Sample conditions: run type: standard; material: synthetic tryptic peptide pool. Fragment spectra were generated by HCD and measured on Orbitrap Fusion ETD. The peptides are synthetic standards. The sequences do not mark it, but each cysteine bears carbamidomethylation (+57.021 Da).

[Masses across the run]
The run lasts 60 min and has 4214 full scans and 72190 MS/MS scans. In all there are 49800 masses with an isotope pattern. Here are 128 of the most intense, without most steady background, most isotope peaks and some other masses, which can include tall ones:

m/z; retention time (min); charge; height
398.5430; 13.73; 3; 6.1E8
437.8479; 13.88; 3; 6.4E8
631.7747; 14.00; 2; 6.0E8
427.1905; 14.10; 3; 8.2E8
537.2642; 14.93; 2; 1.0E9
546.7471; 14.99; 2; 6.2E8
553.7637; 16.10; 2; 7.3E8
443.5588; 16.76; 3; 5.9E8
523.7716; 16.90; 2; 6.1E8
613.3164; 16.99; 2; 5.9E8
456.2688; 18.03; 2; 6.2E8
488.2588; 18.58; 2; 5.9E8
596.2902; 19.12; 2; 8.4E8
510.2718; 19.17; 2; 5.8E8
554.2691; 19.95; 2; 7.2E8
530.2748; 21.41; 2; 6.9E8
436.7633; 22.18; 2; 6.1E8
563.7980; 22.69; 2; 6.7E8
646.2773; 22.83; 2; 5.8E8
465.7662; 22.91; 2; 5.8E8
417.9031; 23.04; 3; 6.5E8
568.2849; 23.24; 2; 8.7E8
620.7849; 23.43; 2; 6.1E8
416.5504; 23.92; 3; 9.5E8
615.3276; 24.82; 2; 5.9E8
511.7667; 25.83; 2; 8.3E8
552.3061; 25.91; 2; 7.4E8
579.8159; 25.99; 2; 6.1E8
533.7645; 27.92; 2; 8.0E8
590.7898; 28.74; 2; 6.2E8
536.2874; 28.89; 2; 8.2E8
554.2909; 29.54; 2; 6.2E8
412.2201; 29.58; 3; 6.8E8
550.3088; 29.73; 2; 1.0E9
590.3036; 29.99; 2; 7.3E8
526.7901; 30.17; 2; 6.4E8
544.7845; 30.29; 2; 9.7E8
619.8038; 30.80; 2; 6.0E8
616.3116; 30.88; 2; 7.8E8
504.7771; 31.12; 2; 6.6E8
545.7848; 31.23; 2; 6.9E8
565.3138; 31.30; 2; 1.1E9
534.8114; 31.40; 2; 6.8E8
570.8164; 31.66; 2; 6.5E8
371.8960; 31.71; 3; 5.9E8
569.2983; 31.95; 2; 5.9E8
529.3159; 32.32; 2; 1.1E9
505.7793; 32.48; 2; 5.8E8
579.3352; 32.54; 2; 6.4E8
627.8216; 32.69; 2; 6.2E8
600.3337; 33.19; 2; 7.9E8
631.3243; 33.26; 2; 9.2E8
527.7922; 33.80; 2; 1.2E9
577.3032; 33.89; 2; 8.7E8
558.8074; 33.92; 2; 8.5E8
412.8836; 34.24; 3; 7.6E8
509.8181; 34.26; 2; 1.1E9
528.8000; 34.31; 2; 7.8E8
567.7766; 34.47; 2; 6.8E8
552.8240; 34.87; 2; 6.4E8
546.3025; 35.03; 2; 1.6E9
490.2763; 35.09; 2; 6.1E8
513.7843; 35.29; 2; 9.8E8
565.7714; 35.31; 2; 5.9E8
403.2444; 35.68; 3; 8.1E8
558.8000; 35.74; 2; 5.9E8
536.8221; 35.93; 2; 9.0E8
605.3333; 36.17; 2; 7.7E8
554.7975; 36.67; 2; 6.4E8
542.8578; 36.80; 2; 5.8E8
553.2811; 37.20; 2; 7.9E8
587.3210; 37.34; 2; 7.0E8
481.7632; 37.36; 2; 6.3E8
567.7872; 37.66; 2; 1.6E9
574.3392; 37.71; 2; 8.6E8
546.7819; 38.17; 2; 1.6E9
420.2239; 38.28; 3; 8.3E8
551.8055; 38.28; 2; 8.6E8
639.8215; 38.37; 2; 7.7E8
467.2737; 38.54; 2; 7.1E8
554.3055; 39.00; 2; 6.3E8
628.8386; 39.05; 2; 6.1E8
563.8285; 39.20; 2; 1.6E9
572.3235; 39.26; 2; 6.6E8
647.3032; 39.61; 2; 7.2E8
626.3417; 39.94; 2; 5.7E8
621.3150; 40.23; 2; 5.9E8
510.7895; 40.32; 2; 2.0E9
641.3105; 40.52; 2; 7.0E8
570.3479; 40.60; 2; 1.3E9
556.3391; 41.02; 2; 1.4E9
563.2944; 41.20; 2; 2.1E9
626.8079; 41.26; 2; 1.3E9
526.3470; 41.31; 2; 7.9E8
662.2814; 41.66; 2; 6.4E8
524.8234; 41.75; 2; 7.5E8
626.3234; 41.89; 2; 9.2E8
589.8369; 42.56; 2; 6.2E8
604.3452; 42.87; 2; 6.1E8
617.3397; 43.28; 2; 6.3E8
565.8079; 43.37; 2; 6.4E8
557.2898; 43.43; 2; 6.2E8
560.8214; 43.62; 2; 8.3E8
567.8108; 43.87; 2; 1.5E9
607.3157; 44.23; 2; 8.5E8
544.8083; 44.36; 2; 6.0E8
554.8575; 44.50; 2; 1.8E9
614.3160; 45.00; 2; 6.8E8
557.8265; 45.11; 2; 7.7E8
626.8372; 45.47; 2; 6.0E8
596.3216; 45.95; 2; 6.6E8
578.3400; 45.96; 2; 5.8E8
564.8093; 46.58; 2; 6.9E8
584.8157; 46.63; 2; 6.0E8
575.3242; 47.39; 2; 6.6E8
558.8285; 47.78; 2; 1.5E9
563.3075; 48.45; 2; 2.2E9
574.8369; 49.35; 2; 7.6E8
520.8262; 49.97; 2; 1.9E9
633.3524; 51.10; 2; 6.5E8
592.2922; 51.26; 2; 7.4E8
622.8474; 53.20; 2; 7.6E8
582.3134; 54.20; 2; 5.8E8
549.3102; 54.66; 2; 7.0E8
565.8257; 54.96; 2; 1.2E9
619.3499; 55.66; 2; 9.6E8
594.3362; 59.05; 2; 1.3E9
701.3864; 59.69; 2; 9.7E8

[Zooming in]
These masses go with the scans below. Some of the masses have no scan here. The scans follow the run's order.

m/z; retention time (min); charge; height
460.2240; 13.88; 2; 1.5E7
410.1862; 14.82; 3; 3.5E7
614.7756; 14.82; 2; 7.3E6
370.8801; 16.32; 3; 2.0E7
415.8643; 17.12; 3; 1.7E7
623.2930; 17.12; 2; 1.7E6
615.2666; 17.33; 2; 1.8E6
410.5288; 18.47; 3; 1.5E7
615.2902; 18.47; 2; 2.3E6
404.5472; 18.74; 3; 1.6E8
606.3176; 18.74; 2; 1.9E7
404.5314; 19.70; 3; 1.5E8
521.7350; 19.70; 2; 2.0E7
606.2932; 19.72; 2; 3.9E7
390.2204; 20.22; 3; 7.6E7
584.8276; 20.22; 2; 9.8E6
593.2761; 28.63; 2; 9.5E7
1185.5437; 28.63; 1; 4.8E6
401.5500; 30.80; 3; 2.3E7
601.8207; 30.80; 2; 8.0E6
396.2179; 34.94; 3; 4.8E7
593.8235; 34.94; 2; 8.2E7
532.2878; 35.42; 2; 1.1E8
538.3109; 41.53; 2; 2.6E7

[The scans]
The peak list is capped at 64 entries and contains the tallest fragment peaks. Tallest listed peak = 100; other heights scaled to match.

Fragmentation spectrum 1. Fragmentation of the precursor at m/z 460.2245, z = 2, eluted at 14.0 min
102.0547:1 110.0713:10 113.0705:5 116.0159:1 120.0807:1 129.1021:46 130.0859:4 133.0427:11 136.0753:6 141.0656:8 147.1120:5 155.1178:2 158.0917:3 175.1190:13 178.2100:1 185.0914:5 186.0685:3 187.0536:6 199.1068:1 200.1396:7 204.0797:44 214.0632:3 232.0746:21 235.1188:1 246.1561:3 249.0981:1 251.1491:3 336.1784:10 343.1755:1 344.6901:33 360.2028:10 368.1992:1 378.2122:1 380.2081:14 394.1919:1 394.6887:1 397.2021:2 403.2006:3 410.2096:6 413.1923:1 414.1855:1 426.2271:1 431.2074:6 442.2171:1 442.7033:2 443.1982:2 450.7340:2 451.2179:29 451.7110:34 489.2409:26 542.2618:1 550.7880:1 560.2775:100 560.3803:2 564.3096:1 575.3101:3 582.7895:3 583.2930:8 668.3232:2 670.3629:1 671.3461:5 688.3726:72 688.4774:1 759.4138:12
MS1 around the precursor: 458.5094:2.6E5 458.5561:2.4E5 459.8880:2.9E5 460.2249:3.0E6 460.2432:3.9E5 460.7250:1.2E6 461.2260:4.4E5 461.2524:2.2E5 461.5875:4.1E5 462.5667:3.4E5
Ranking:
1. CAKAENAR (0.99)
Peak annotations:
y5 560.2775
y6 688.3726
a2 204.0797
prec-NH3++ 451.7110
y6++ 344.6901
prec-H2O++ 451.2179
y4 489.2409
b2 232.0746
y7++ 380.2081
y1 175.1190
y7 759.4138
a1 133.0427
y3 360.2028
y6-NH3++ 336.1784
AK internal 200.1396
b4 431.2074
y6-NH3 671.3461
b2-H2O 214.0632
y1-NH3 158.0917
y2 246.1561
y6-H2O 670.3629
y3-NH3 343.1755
y5-H2O 542.2618
imm E 102.0547
b4-H2O 413.1923

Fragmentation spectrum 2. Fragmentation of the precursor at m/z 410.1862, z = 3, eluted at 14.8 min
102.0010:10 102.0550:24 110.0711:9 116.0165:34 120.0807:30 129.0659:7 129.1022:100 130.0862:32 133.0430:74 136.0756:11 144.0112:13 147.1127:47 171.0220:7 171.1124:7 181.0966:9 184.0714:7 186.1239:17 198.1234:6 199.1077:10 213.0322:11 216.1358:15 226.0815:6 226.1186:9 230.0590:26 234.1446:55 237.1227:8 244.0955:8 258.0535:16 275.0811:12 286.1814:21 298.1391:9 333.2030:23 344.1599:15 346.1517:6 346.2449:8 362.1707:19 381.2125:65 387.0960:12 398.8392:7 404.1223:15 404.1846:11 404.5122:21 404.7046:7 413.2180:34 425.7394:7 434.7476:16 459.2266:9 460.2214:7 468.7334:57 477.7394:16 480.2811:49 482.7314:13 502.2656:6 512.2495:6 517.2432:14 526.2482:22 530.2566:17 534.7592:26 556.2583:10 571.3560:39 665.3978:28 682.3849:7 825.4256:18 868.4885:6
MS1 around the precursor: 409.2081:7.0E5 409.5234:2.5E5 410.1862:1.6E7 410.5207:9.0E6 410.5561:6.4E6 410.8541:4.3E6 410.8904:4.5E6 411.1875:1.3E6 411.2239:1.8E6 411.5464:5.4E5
Ranking:
1. CNECGKVFSK (0.99)
Peak annotations:
y1-H2O 129.1022
a1 133.0430
y3 381.2125
y8-H2O++ 468.7334
y2 234.1446
y4 480.2811
y1 147.1127
y7++ 413.2180
y1-NH3 130.0862
imm F 120.0807
y6 665.3978
y9++ 534.7592
imm E 102.0550
y6++ 333.2030
y9-NH3++ 526.2482
prec-NH3+++ 404.5122
y7 825.4256
GK internal 186.1239
b2-NH3 258.0535
y8++ 477.7394
b3 404.1223
y2-H2O 216.1358
b2 275.0811
b3-NH3 387.0960
prec-H2O+++ 404.1846
NE internal 244.0955
y7-NH3++ 404.7046
NE-H2O internal 226.0815
CGK internal 346.1517

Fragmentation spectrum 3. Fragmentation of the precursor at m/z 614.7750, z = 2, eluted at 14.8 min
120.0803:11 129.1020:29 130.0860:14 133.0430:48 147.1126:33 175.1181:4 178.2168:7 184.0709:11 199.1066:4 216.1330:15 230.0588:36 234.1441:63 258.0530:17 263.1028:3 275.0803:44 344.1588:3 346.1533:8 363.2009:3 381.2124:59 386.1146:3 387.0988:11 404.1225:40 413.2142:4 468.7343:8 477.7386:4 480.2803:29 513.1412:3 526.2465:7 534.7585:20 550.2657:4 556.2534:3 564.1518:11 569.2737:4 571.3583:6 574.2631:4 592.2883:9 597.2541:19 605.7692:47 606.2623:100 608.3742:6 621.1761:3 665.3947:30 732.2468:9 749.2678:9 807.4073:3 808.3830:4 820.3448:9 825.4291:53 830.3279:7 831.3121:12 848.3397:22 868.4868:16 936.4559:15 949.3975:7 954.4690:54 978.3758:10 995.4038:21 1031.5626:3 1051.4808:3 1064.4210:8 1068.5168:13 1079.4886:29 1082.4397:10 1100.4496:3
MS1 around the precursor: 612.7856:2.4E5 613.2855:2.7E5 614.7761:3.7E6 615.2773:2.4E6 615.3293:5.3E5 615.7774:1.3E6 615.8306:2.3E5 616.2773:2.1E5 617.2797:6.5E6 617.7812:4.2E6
Same neutral mass as scan 2, at another charge and at about the same time. The peaks in common include that scan's y2, y3, y4, y6, y7, y7++, y8++ and y9++.
Ranking:
1. CNECGKVFSK (0.99)
Peak annotations:
prec-NH3++ 606.2623
y2 234.1441
y3 381.2124
y8 954.4690
y7 825.4291
a1 133.0430
prec-H2O++ 605.7692
b2 275.0803
b3 404.1225
y1 147.1126
y6 665.3947
y1-H2O 129.1020
y4 480.2803
b7 848.3397
b8 995.4038
y9++ 534.7585
b2-NH3 258.0530
y8-H2O 936.4559
y2-H2O 216.1330
y1-NH3 130.0860
y9 1068.5168
b7-NH3 831.3121
b3-NH3 387.0988
imm F 120.0803
b4 564.1518
b8-NH3 978.3758
b9 1082.4397
a7 820.3448
b6 749.2678
b6-NH3 732.2468
y8-H2O++ 468.7343
CGK internal 346.1533
b9-H2O 1064.4210
b7-H2O 830.3279
y9-NH3++ 526.2465
y5 608.3742
y7++ 413.2142
y8++ 477.7386
y9-NH3 1051.4808
b3-H2O 386.1146
b5 621.1761
y3-H2O 363.2009

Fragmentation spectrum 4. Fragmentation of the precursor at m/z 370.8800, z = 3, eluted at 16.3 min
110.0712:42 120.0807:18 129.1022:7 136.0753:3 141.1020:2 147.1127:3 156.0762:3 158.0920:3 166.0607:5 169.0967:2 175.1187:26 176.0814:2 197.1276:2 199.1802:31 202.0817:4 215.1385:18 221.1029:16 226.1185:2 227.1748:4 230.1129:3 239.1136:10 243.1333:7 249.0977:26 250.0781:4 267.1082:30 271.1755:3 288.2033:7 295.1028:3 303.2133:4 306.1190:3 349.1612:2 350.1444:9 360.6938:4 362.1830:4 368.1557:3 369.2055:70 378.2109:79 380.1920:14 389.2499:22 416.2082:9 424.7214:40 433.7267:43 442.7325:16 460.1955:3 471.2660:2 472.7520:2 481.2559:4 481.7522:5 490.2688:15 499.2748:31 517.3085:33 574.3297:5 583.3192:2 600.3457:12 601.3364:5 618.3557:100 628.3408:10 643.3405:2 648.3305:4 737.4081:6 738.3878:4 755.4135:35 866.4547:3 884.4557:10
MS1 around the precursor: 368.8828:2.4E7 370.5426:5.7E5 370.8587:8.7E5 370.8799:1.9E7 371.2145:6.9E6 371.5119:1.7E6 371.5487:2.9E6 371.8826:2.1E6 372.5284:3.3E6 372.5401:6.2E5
Ranking: not identified

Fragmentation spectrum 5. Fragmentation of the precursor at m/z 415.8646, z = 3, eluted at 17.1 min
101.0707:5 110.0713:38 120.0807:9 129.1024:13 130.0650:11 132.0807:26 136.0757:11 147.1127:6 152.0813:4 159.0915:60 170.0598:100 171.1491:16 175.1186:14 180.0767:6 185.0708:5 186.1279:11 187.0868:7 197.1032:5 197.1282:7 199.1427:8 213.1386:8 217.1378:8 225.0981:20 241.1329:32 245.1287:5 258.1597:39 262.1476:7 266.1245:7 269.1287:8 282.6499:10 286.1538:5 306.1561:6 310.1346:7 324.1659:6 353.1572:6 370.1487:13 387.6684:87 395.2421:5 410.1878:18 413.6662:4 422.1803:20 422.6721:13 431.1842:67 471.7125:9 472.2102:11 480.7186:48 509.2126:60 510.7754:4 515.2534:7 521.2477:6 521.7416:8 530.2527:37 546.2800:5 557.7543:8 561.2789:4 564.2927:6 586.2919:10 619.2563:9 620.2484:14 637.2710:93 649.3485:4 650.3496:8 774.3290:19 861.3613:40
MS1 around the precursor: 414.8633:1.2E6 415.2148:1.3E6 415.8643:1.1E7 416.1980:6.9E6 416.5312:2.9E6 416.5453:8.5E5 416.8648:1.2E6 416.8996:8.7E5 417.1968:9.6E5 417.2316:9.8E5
Ranking:
1. WVVSHQSCSR (0.99)
Peak annotations:
y5 637.2710
y6++ 387.6684
y7++ 431.1842
y4 509.2126
imm W 159.0915
y8++ 480.7186
y7 861.3613
a2 258.1597
imm H 110.0713
y9++ 530.2527
SH internal 225.0981
y3 422.1803
y6 774.3290
prec-NH3+++ 410.1878
VV-CO internal 171.1491
y1 175.1186
y5-NH3 620.2484
y7-NH3++ 422.6721
y8-NH3++ 472.2102
y8-H2O++ 471.7125
y5-H2O 619.2563
VV internal 199.1427
y9-NH3++ 521.7416
y5-H2O++ 310.1346
y2 262.1476
HQ internal 266.1245
VSH-H2O internal 306.1561
y9-H2O++ 521.2477
SHQ internal 353.1572
VSH internal 324.1659
SH-CO internal 197.1032
b2 286.1538
imm Q 101.0707

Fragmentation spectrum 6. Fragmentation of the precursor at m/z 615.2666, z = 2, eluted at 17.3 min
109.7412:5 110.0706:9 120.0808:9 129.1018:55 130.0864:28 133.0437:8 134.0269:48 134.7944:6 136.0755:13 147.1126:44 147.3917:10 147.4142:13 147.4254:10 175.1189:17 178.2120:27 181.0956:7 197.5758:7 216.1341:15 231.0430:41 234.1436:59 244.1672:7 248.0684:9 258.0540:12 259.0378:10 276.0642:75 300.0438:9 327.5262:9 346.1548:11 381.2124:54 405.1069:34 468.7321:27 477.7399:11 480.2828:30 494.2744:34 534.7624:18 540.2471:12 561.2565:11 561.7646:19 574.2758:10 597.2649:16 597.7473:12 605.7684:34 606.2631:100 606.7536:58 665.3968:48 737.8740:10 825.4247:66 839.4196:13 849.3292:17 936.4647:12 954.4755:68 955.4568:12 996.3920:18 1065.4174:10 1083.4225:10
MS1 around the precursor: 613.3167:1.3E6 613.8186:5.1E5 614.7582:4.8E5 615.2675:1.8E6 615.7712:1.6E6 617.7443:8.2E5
Relative to scan 2, the neutral mass is about 0.98 Da heavier. Shared peaks include that scan's y1, y2, y3, y4, y6, y7 and y8++. Shifted by that mass: scan 2's b2 to 276.0642, b3 to 405.1069.
Ranking:
1. CN(deam)ECGKVFSK (0.99)
Peak annotations:
prec-H2O++ 606.2631
b2 276.0642
y8 954.4755
y7 825.4247
y2 234.1436
prec-NH3++ 606.7536
y1-H2O 129.1018
y3 381.2124
y6 665.3968
y1 147.1126
b3 405.1069
y4 480.2828
y1-NH3 130.0864
y8-H2O++ 468.7321
b8 996.3920
b7 849.3292
y2-H2O 216.1341
b2-H2O 258.0540
y8-H2O 936.4647
y8++ 477.7399
CGK internal 346.1548
b2-NH3 259.0378
b9-H2O 1065.4174
b9 1083.4225
imm F 120.0808
a2 248.0684
a1 133.0437

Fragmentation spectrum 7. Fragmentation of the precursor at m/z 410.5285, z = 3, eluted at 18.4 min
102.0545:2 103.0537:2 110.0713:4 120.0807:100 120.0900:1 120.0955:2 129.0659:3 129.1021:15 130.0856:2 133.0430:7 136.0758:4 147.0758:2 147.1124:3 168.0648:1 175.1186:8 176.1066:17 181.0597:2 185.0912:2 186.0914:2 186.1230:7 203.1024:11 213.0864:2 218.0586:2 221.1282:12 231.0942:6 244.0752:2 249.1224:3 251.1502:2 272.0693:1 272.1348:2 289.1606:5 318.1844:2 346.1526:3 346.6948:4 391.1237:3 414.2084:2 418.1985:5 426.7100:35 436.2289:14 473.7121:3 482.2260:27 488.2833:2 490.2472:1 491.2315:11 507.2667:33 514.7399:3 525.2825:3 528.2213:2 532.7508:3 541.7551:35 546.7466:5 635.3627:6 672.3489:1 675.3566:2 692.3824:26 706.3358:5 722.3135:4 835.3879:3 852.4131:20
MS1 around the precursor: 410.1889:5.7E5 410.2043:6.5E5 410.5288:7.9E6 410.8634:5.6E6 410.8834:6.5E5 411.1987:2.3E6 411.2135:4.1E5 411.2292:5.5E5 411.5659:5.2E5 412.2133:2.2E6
Ranking:
1. FTECGKAFNR (0.99)
Peak annotations:
imm F 120.0807
y9++ 541.7551
y7++ 426.7100
y4 507.2667
y8-H2O++ 482.2260
y6 692.3824
y7 852.4131
y3 436.2289
a2 221.1282
y8++ 491.2315
TE-CO internal 203.1024
y1 175.1186
imm C(cam) 133.0430
GK internal 186.1230
y5 635.3627
TE internal 231.0942
y7-NH3++ 418.1985
y2 289.1606
y6++ 346.6948
y7-NH3 835.3879
TEC internal 391.1237
y9-H2O++ 532.7508
b2 249.1224
CGK internal 346.1526
imm E 102.0545
y5++ 318.1844
TE-H2O internal 213.0864
y2-NH3 272.1348
y6-NH3 675.3566
CG internal 218.0586

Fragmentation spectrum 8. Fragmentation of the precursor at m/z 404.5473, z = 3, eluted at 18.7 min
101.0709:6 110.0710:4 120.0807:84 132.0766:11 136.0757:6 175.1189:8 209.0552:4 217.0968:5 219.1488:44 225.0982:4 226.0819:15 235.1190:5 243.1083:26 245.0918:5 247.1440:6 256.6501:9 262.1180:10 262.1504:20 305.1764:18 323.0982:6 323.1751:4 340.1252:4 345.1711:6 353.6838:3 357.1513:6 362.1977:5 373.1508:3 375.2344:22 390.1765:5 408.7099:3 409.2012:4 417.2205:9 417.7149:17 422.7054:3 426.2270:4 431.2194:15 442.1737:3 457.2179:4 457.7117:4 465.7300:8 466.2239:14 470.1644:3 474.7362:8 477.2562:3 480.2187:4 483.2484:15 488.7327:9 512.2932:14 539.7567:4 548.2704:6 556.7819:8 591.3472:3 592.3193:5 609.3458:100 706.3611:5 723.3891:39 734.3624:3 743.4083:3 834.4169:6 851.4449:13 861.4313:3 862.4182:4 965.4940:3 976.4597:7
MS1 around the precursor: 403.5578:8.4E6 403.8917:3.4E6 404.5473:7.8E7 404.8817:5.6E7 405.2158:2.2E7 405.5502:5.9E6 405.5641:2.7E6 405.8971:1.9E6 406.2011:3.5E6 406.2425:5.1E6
Ranking:
1. VFNQNPHLSR (0.99)
Peak annotations:
y5 609.3458
imm F 120.0807
a2 219.1488
y6 723.3891
NQ internal 243.1083
y3 375.2344
y2 262.1504
y5++ 305.1764
y7-NH3++ 417.7149
y8++ 483.2484
y4 512.2932
y7 851.4449
FN internal 262.1180
y7-H2O++ 417.2205
y4++ 256.6501
y9++ 556.7819
y8-NH3++ 474.7362
y1 175.1189
y9-NH3++ 548.2704
NQN internal 357.1513
b2 247.1440
y7-NH3 834.4169
imm Q 101.0709
PH internal 235.1190
y5-NH3 592.3193
y6++ 362.1977
y6-NH3 706.3611
FNQ internal 390.1765
y7++ 426.2270
imm H 110.0710
y6-NH3++ 353.6838
y8 965.4940

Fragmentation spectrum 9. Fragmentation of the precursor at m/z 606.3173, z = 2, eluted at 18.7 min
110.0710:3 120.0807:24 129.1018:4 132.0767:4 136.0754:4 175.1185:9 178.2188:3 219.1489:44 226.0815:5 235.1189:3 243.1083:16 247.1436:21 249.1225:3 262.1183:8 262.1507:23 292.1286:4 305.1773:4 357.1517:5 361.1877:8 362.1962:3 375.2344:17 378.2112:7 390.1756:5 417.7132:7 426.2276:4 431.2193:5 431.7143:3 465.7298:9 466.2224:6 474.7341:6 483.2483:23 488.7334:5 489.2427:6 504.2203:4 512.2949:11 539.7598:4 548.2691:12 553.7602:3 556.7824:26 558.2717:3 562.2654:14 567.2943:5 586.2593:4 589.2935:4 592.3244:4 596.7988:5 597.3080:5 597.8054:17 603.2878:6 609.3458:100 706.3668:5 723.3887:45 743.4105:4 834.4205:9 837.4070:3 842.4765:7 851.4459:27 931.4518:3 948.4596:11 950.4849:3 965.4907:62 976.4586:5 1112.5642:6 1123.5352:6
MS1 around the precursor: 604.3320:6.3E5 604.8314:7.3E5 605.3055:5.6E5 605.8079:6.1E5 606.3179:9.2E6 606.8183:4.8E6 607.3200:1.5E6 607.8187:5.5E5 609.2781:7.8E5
Same neutral mass as scan 8, at another charge and at about the same time. Shared peaks include scan 8's y5++, y6, y6++, y7, y7++, y8, y8++ and y9++.
Ranking:
1. VFNQNPHLSR (0.99)
Peak annotations:
y5 609.3458
y8 965.4907
y6 723.3887
a2 219.1489
y7 851.4459
y9++ 556.7824
imm F 120.0807
y8++ 483.2483
y2 262.1507
b2 247.1436
prec-NH3++ 597.8054
y3 375.2344
NQ internal 243.1083
y9-NH3++ 548.2691
y4 512.2949
y8-NH3 948.4596
y7-NH3 834.4205
y1 175.1185
b3 361.1877
FN internal 262.1183
y7-NH3++ 417.7132
y8-NH3++ 474.7341
y9 1112.5642
b5 603.2878
b4 489.2427
prec-H2O++ 597.3080
NQN internal 357.1517
y6-NH3 706.3668
FNQ internal 390.1756
b5-NH3 586.2593
y5-NH3 592.3244
y5++ 305.1773
y7++ 426.2276
FNQN internal 504.2203
b7 837.4070
imm H 110.0710
b8 950.4849
y6++ 362.1962
PH internal 235.1189

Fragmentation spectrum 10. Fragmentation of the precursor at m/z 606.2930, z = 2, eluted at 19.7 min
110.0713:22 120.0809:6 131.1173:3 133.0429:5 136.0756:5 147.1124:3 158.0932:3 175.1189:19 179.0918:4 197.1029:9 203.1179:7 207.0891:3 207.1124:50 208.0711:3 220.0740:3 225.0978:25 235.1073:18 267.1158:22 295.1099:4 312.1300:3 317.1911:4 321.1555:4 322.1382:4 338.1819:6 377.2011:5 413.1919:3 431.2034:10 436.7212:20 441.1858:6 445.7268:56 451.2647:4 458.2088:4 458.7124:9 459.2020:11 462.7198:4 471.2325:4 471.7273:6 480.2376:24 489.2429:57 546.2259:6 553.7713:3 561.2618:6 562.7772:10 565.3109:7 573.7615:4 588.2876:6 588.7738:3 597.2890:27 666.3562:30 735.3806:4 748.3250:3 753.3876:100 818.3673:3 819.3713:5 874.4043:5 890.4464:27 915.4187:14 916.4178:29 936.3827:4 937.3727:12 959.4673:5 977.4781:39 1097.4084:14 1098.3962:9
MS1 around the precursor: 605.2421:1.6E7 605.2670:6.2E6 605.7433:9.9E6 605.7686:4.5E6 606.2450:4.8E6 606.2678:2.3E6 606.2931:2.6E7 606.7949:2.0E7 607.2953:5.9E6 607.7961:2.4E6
Ranking:
1. SFSHSTNLYR (0.99)
Peak annotations:
y6 753.3876
y8++ 489.2429
y7++ 445.7268
a2 207.1124
y8 977.4781
y5 666.3562
prec-H2O++ 597.2890
y7 890.4464
SH internal 225.0978
y8-H2O++ 480.2376
imm H 110.0713
y7-H2O++ 436.7212
y1 175.1189
b2 235.1073
b4 459.2020
y9++ 562.7772
a4 431.2034
SH-CO internal 197.1029
y4 565.3109
b4-H2O 441.1858
y2 338.1819
imm F 120.0809
b5 546.2259
imm Y 136.0756
b8 874.4043
y8-H2O 959.4673
y6++ 377.2011
b3 322.1382
y3 451.2647
y6-H2O 735.3806
y2-NH3 321.1555
y9-H2O++ 553.7713
y1-NH3 158.0932
SHS internal 312.1300
SH-H2O internal 207.0891

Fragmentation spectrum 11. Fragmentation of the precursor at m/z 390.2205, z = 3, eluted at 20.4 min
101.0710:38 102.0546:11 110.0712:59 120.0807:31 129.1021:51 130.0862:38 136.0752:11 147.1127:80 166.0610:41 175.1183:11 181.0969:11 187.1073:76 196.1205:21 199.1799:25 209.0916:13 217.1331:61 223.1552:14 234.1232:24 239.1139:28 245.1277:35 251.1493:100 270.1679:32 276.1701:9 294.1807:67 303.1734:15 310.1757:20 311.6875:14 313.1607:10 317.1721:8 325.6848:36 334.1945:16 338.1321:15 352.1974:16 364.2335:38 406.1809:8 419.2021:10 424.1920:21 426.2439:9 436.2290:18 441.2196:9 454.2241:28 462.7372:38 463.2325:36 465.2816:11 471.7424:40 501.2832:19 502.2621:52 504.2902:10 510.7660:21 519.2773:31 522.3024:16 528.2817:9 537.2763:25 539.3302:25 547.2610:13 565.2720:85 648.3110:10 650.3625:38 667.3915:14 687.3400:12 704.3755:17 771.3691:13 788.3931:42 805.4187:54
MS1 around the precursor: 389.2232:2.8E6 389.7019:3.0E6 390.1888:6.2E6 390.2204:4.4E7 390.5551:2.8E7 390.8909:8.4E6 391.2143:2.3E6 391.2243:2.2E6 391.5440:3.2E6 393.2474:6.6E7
Ranking:
1. IIHTGQQPFK (0.99)
Peak annotations:
IH internal 251.1493
y1 147.1127
y2 294.1807
PF-CO internal 217.1331
imm H 110.0712
y7 805.4187
y4-NH3 502.2621
y1-H2O 129.1021
y7-NH3 788.3931
y8++ 471.7424
y1-NH3 130.0862
y8-H2O++ 462.7372
b6 650.3625
imm Q 101.0710
b3 364.2335
b6++ 325.6848
y8-NH3++ 463.2325
PF internal 245.1277
imm F 120.0807
HT internal 239.1139
a2 199.1799
HTGQ internal 424.1920
y3++ 196.1205
y4-H2O 501.2832
y6 704.3755
IHT internal 352.1974
b5 522.3024
IH-CO internal 223.1552
y6-NH3 687.3400
b4 465.2816
b5-H2O 504.2902
y9++ 528.2817
y2-H2O 276.1701
b6-NH3++ 317.1721

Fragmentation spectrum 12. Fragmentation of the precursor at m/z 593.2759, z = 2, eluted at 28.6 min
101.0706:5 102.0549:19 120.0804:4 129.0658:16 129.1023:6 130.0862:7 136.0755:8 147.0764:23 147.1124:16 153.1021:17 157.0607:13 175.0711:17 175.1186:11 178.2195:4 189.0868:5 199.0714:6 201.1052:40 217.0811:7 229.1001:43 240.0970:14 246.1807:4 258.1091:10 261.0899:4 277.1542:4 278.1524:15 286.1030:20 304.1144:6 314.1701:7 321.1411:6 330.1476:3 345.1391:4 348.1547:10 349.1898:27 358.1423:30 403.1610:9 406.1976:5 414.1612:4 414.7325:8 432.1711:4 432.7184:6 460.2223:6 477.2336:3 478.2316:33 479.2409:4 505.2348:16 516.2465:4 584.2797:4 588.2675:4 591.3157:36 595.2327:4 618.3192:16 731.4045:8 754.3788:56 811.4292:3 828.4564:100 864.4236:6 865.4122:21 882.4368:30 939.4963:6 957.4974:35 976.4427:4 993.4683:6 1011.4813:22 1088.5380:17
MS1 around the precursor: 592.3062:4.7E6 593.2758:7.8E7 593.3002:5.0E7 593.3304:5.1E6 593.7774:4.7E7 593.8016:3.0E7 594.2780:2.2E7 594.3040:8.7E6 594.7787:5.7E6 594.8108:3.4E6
Ranking:
1. SSEQYLEAMK (0.99)
Peak annotations:
y6 754.3788
y5 591.3157
y4 478.2316
y7 882.4368
y3 349.1898
a2 147.0764
y8 1011.4813
y7-NH3 865.4122
b3-H2O 286.1030
imm E 102.0549
b2 175.0711
y1 147.1124
y2 278.1524
EQ-H2O internal 240.0970
b2-H2O 157.0607
EQ internal 258.1091
imm Y 136.0755
SE internal 217.0811
LEA internal 314.1701
y1-NH3 130.0862
SE-H2O internal 199.0714
y8-H2O 993.4683
y7-H2O++ 432.7184
y4-H2O 460.2223
y7-H2O 864.4236
y1-H2O 129.1023
b3 304.1144
imm Q 101.0706
YLE internal 406.1976
SE-CO internal 189.0868
YL internal 277.1542
y4 isotope 479.2409
b4-H2O 414.1612
SEQ internal 345.1391
b4 432.1711
b5 595.2327
YLEA internal 477.2336

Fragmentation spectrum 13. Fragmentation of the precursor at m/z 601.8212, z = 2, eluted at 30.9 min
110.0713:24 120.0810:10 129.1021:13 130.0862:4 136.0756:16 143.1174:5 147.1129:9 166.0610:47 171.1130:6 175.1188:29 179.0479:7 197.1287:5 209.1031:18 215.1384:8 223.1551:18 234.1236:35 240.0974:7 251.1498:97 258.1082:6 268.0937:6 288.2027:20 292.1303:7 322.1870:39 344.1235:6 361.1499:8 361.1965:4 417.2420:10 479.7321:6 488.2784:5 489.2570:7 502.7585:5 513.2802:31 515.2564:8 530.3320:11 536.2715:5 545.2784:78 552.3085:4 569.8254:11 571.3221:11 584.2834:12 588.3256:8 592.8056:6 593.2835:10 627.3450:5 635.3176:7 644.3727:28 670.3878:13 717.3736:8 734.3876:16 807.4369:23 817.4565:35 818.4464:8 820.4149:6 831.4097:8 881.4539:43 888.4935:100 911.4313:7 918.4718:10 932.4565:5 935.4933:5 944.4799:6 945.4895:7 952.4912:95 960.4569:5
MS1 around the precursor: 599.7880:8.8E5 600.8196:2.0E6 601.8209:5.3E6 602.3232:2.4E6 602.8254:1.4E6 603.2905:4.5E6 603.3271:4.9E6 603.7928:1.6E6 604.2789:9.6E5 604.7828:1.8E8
Ranking:
1. IHAFVM(ox)LAER (0.99)
Peak annotations:
y8-CH4SO 888.4935
b2 251.1498
y8 952.4912
y9++ 545.2784
y7 881.4539
b3 322.1870
y7-CH4SO 817.4565
y9-CH4SO++ 513.2802
y1 175.1188
imm H 110.0713
a2 223.1551
HA internal 209.1031
y6 734.3876
y6-CH4SO 670.3878
prec-CH4SO++ 569.8254
y5-CH4SO 571.3221
imm F 120.0810
y7-CH4SO isotope 818.4464
y5 635.3176
y4 488.2784
y9-H2O++ 536.2715

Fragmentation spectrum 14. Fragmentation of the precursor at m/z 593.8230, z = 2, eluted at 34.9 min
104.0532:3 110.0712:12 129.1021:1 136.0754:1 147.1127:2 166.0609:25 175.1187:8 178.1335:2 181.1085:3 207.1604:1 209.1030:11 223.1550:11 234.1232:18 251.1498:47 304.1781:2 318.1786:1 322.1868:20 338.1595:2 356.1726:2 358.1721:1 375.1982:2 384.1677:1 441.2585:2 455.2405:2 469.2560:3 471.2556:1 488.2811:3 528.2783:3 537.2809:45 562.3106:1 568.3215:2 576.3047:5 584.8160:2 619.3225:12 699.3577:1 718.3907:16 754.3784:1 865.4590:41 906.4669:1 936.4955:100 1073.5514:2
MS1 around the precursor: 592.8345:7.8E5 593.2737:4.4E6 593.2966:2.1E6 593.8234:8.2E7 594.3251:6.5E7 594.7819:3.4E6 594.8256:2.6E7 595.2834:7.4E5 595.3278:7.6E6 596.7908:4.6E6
Relative to scan 13, this peptide measures about 16.00 Da lighter. Recurring here: that scan's b2, b3, y1 and y4. Moved by the same mass, divided by the ion's charge: scan 13's y5 to 619.3225, y6 to 718.3907, y7 to 865.4590, y8 to 936.4955, y9++ to 537.2809.
Ranking:
1. IHAFVMLAER (0.99)
Peak annotations:
y8 936.4955
b2 251.1498
y9++ 537.2809
y7 865.4590
b3 322.1868
y6 718.3907
y5 619.3225
imm H 110.0712
HA internal 209.1030
a2 223.1550
y1 175.1187
y9-H2O++ 528.2783
b4 469.2560
HA-CO internal 181.1085
y4 488.2811
imm M 104.0532
y3 375.1982
HAF internal 356.1726
b5 568.3215
y9 1073.5514
b3-H2O 304.1781
a4 441.2585
prec-H2O++ 584.8160
HAFV internal 455.2405
AFV internal 318.1786
b6 699.3577
y3-NH3 358.1721
y4-NH3 471.2556

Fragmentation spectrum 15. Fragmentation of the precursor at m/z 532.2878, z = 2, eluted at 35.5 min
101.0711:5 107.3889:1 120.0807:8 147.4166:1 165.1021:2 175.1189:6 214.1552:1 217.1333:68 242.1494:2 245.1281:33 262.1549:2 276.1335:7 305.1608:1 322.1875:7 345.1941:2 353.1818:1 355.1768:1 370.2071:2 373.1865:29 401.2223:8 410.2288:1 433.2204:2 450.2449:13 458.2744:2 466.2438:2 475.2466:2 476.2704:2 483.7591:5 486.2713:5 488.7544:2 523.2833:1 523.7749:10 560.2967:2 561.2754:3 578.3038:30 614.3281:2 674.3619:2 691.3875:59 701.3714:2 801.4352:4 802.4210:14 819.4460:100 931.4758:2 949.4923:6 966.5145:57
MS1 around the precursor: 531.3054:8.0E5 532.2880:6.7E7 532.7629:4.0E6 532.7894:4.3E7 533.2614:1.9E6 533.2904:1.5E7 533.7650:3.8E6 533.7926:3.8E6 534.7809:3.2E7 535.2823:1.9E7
Ranking:
1. PFQLQQFR (0.99)
Peak annotations:
y6 819.4460
a2 217.1333
y5 691.3875
y7 966.5145
b2 245.1281
y4 578.3038
b3 373.1865
y6-NH3 802.4210
y3 450.2449
prec-NH3++ 523.7749
imm F 120.0807
y2 322.1875
FQ internal 276.1335
y1 175.1189
y7-NH3 949.4923
imm Q 101.0711
b4 486.2713
y7++ 483.7591
y4-NH3 561.2754
a3 345.1941
y7-NH3++ 475.2466
y3-NH3 433.2204
y5-NH3 674.3619
b5 614.3281
a4 458.2744
QL internal 242.1494
y4-H2O 560.2967
QLQ internal 370.2071
prec-H2O++ 523.2833
QL-CO internal 214.1552
y2-NH3 305.1608
y6++ 410.2288
b3-H2O 355.1768

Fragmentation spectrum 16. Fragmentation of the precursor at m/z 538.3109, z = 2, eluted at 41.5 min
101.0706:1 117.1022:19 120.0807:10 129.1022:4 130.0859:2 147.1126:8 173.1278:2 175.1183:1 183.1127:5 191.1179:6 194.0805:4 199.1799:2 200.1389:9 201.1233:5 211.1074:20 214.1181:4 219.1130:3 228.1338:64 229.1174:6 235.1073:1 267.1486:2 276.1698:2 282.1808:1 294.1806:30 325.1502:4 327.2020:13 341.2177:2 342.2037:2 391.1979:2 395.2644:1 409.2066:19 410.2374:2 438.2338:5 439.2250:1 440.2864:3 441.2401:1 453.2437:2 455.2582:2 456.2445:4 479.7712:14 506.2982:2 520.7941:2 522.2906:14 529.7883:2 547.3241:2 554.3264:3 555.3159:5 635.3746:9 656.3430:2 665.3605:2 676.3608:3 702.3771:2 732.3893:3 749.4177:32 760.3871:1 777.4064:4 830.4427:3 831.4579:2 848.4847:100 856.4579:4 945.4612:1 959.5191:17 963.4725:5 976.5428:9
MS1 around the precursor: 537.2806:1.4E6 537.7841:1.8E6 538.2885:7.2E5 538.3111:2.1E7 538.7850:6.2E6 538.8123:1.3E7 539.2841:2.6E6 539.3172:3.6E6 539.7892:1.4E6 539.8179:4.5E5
Ranking:
1. VQVNLIDFK (0.99)
Peak annotations:
y7 848.4847
b2 228.1338
y6 749.4177
y2 294.1806
b2-NH3 211.1074
y3 409.2066
y8-NH3 959.5191
y8-H2O++ 479.7712
y4 522.2906
b3 327.2020
imm F 120.0807
y8 976.5428
y5 635.3746
a2 200.1389
y1 147.1126
ID internal 229.1174
ID-CO internal 201.1233
y1-H2O 129.1022
VN internal 214.1181
NLID internal 456.2445
y6-NH3 732.3893
b5 554.3264
VNLI internal 440.2864
y7-NH3 831.4579
y1-NH3 130.0859
y2-H2O 276.1698
NLI internal 341.2177
QVNL internal 455.2582
LID internal 342.2037
y3-H2O 391.1979
b4 441.2401
imm Q 101.0706

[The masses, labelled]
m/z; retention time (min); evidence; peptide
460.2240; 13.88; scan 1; CAKAENAR
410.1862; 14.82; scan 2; CNECGKVFSK
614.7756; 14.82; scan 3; CNECGKVFSK
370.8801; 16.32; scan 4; unassigned
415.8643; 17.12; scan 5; WVVSHQSCSR
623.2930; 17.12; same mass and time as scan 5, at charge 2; WVVSHQSCSR
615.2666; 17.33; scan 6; CN(deam)ECGKVFSK
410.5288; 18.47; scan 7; FTECGKAFNR
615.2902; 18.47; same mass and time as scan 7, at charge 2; FTECGKAFNR
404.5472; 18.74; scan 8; VFNQNPHLSR
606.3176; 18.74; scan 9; VFNQNPHLSR
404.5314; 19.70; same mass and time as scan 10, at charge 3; SFSHSTNLYR
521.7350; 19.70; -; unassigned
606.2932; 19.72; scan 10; SFSHSTNLYR
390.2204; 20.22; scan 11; IIHTGQQPFK
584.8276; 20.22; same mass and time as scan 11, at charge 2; IIHTGQQPFK
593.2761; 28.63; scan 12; SSEQYLEAMK
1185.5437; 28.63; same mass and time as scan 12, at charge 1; SSEQYLEAMK
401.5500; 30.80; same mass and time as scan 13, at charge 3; IHAFVM(ox)LAER
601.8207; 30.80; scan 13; IHAFVM(ox)LAER
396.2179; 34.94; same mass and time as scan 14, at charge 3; IHAFVMLAER
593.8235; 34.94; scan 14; IHAFVMLAER
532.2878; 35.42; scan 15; PFQLQQFR
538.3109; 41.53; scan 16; VQVNLIDFK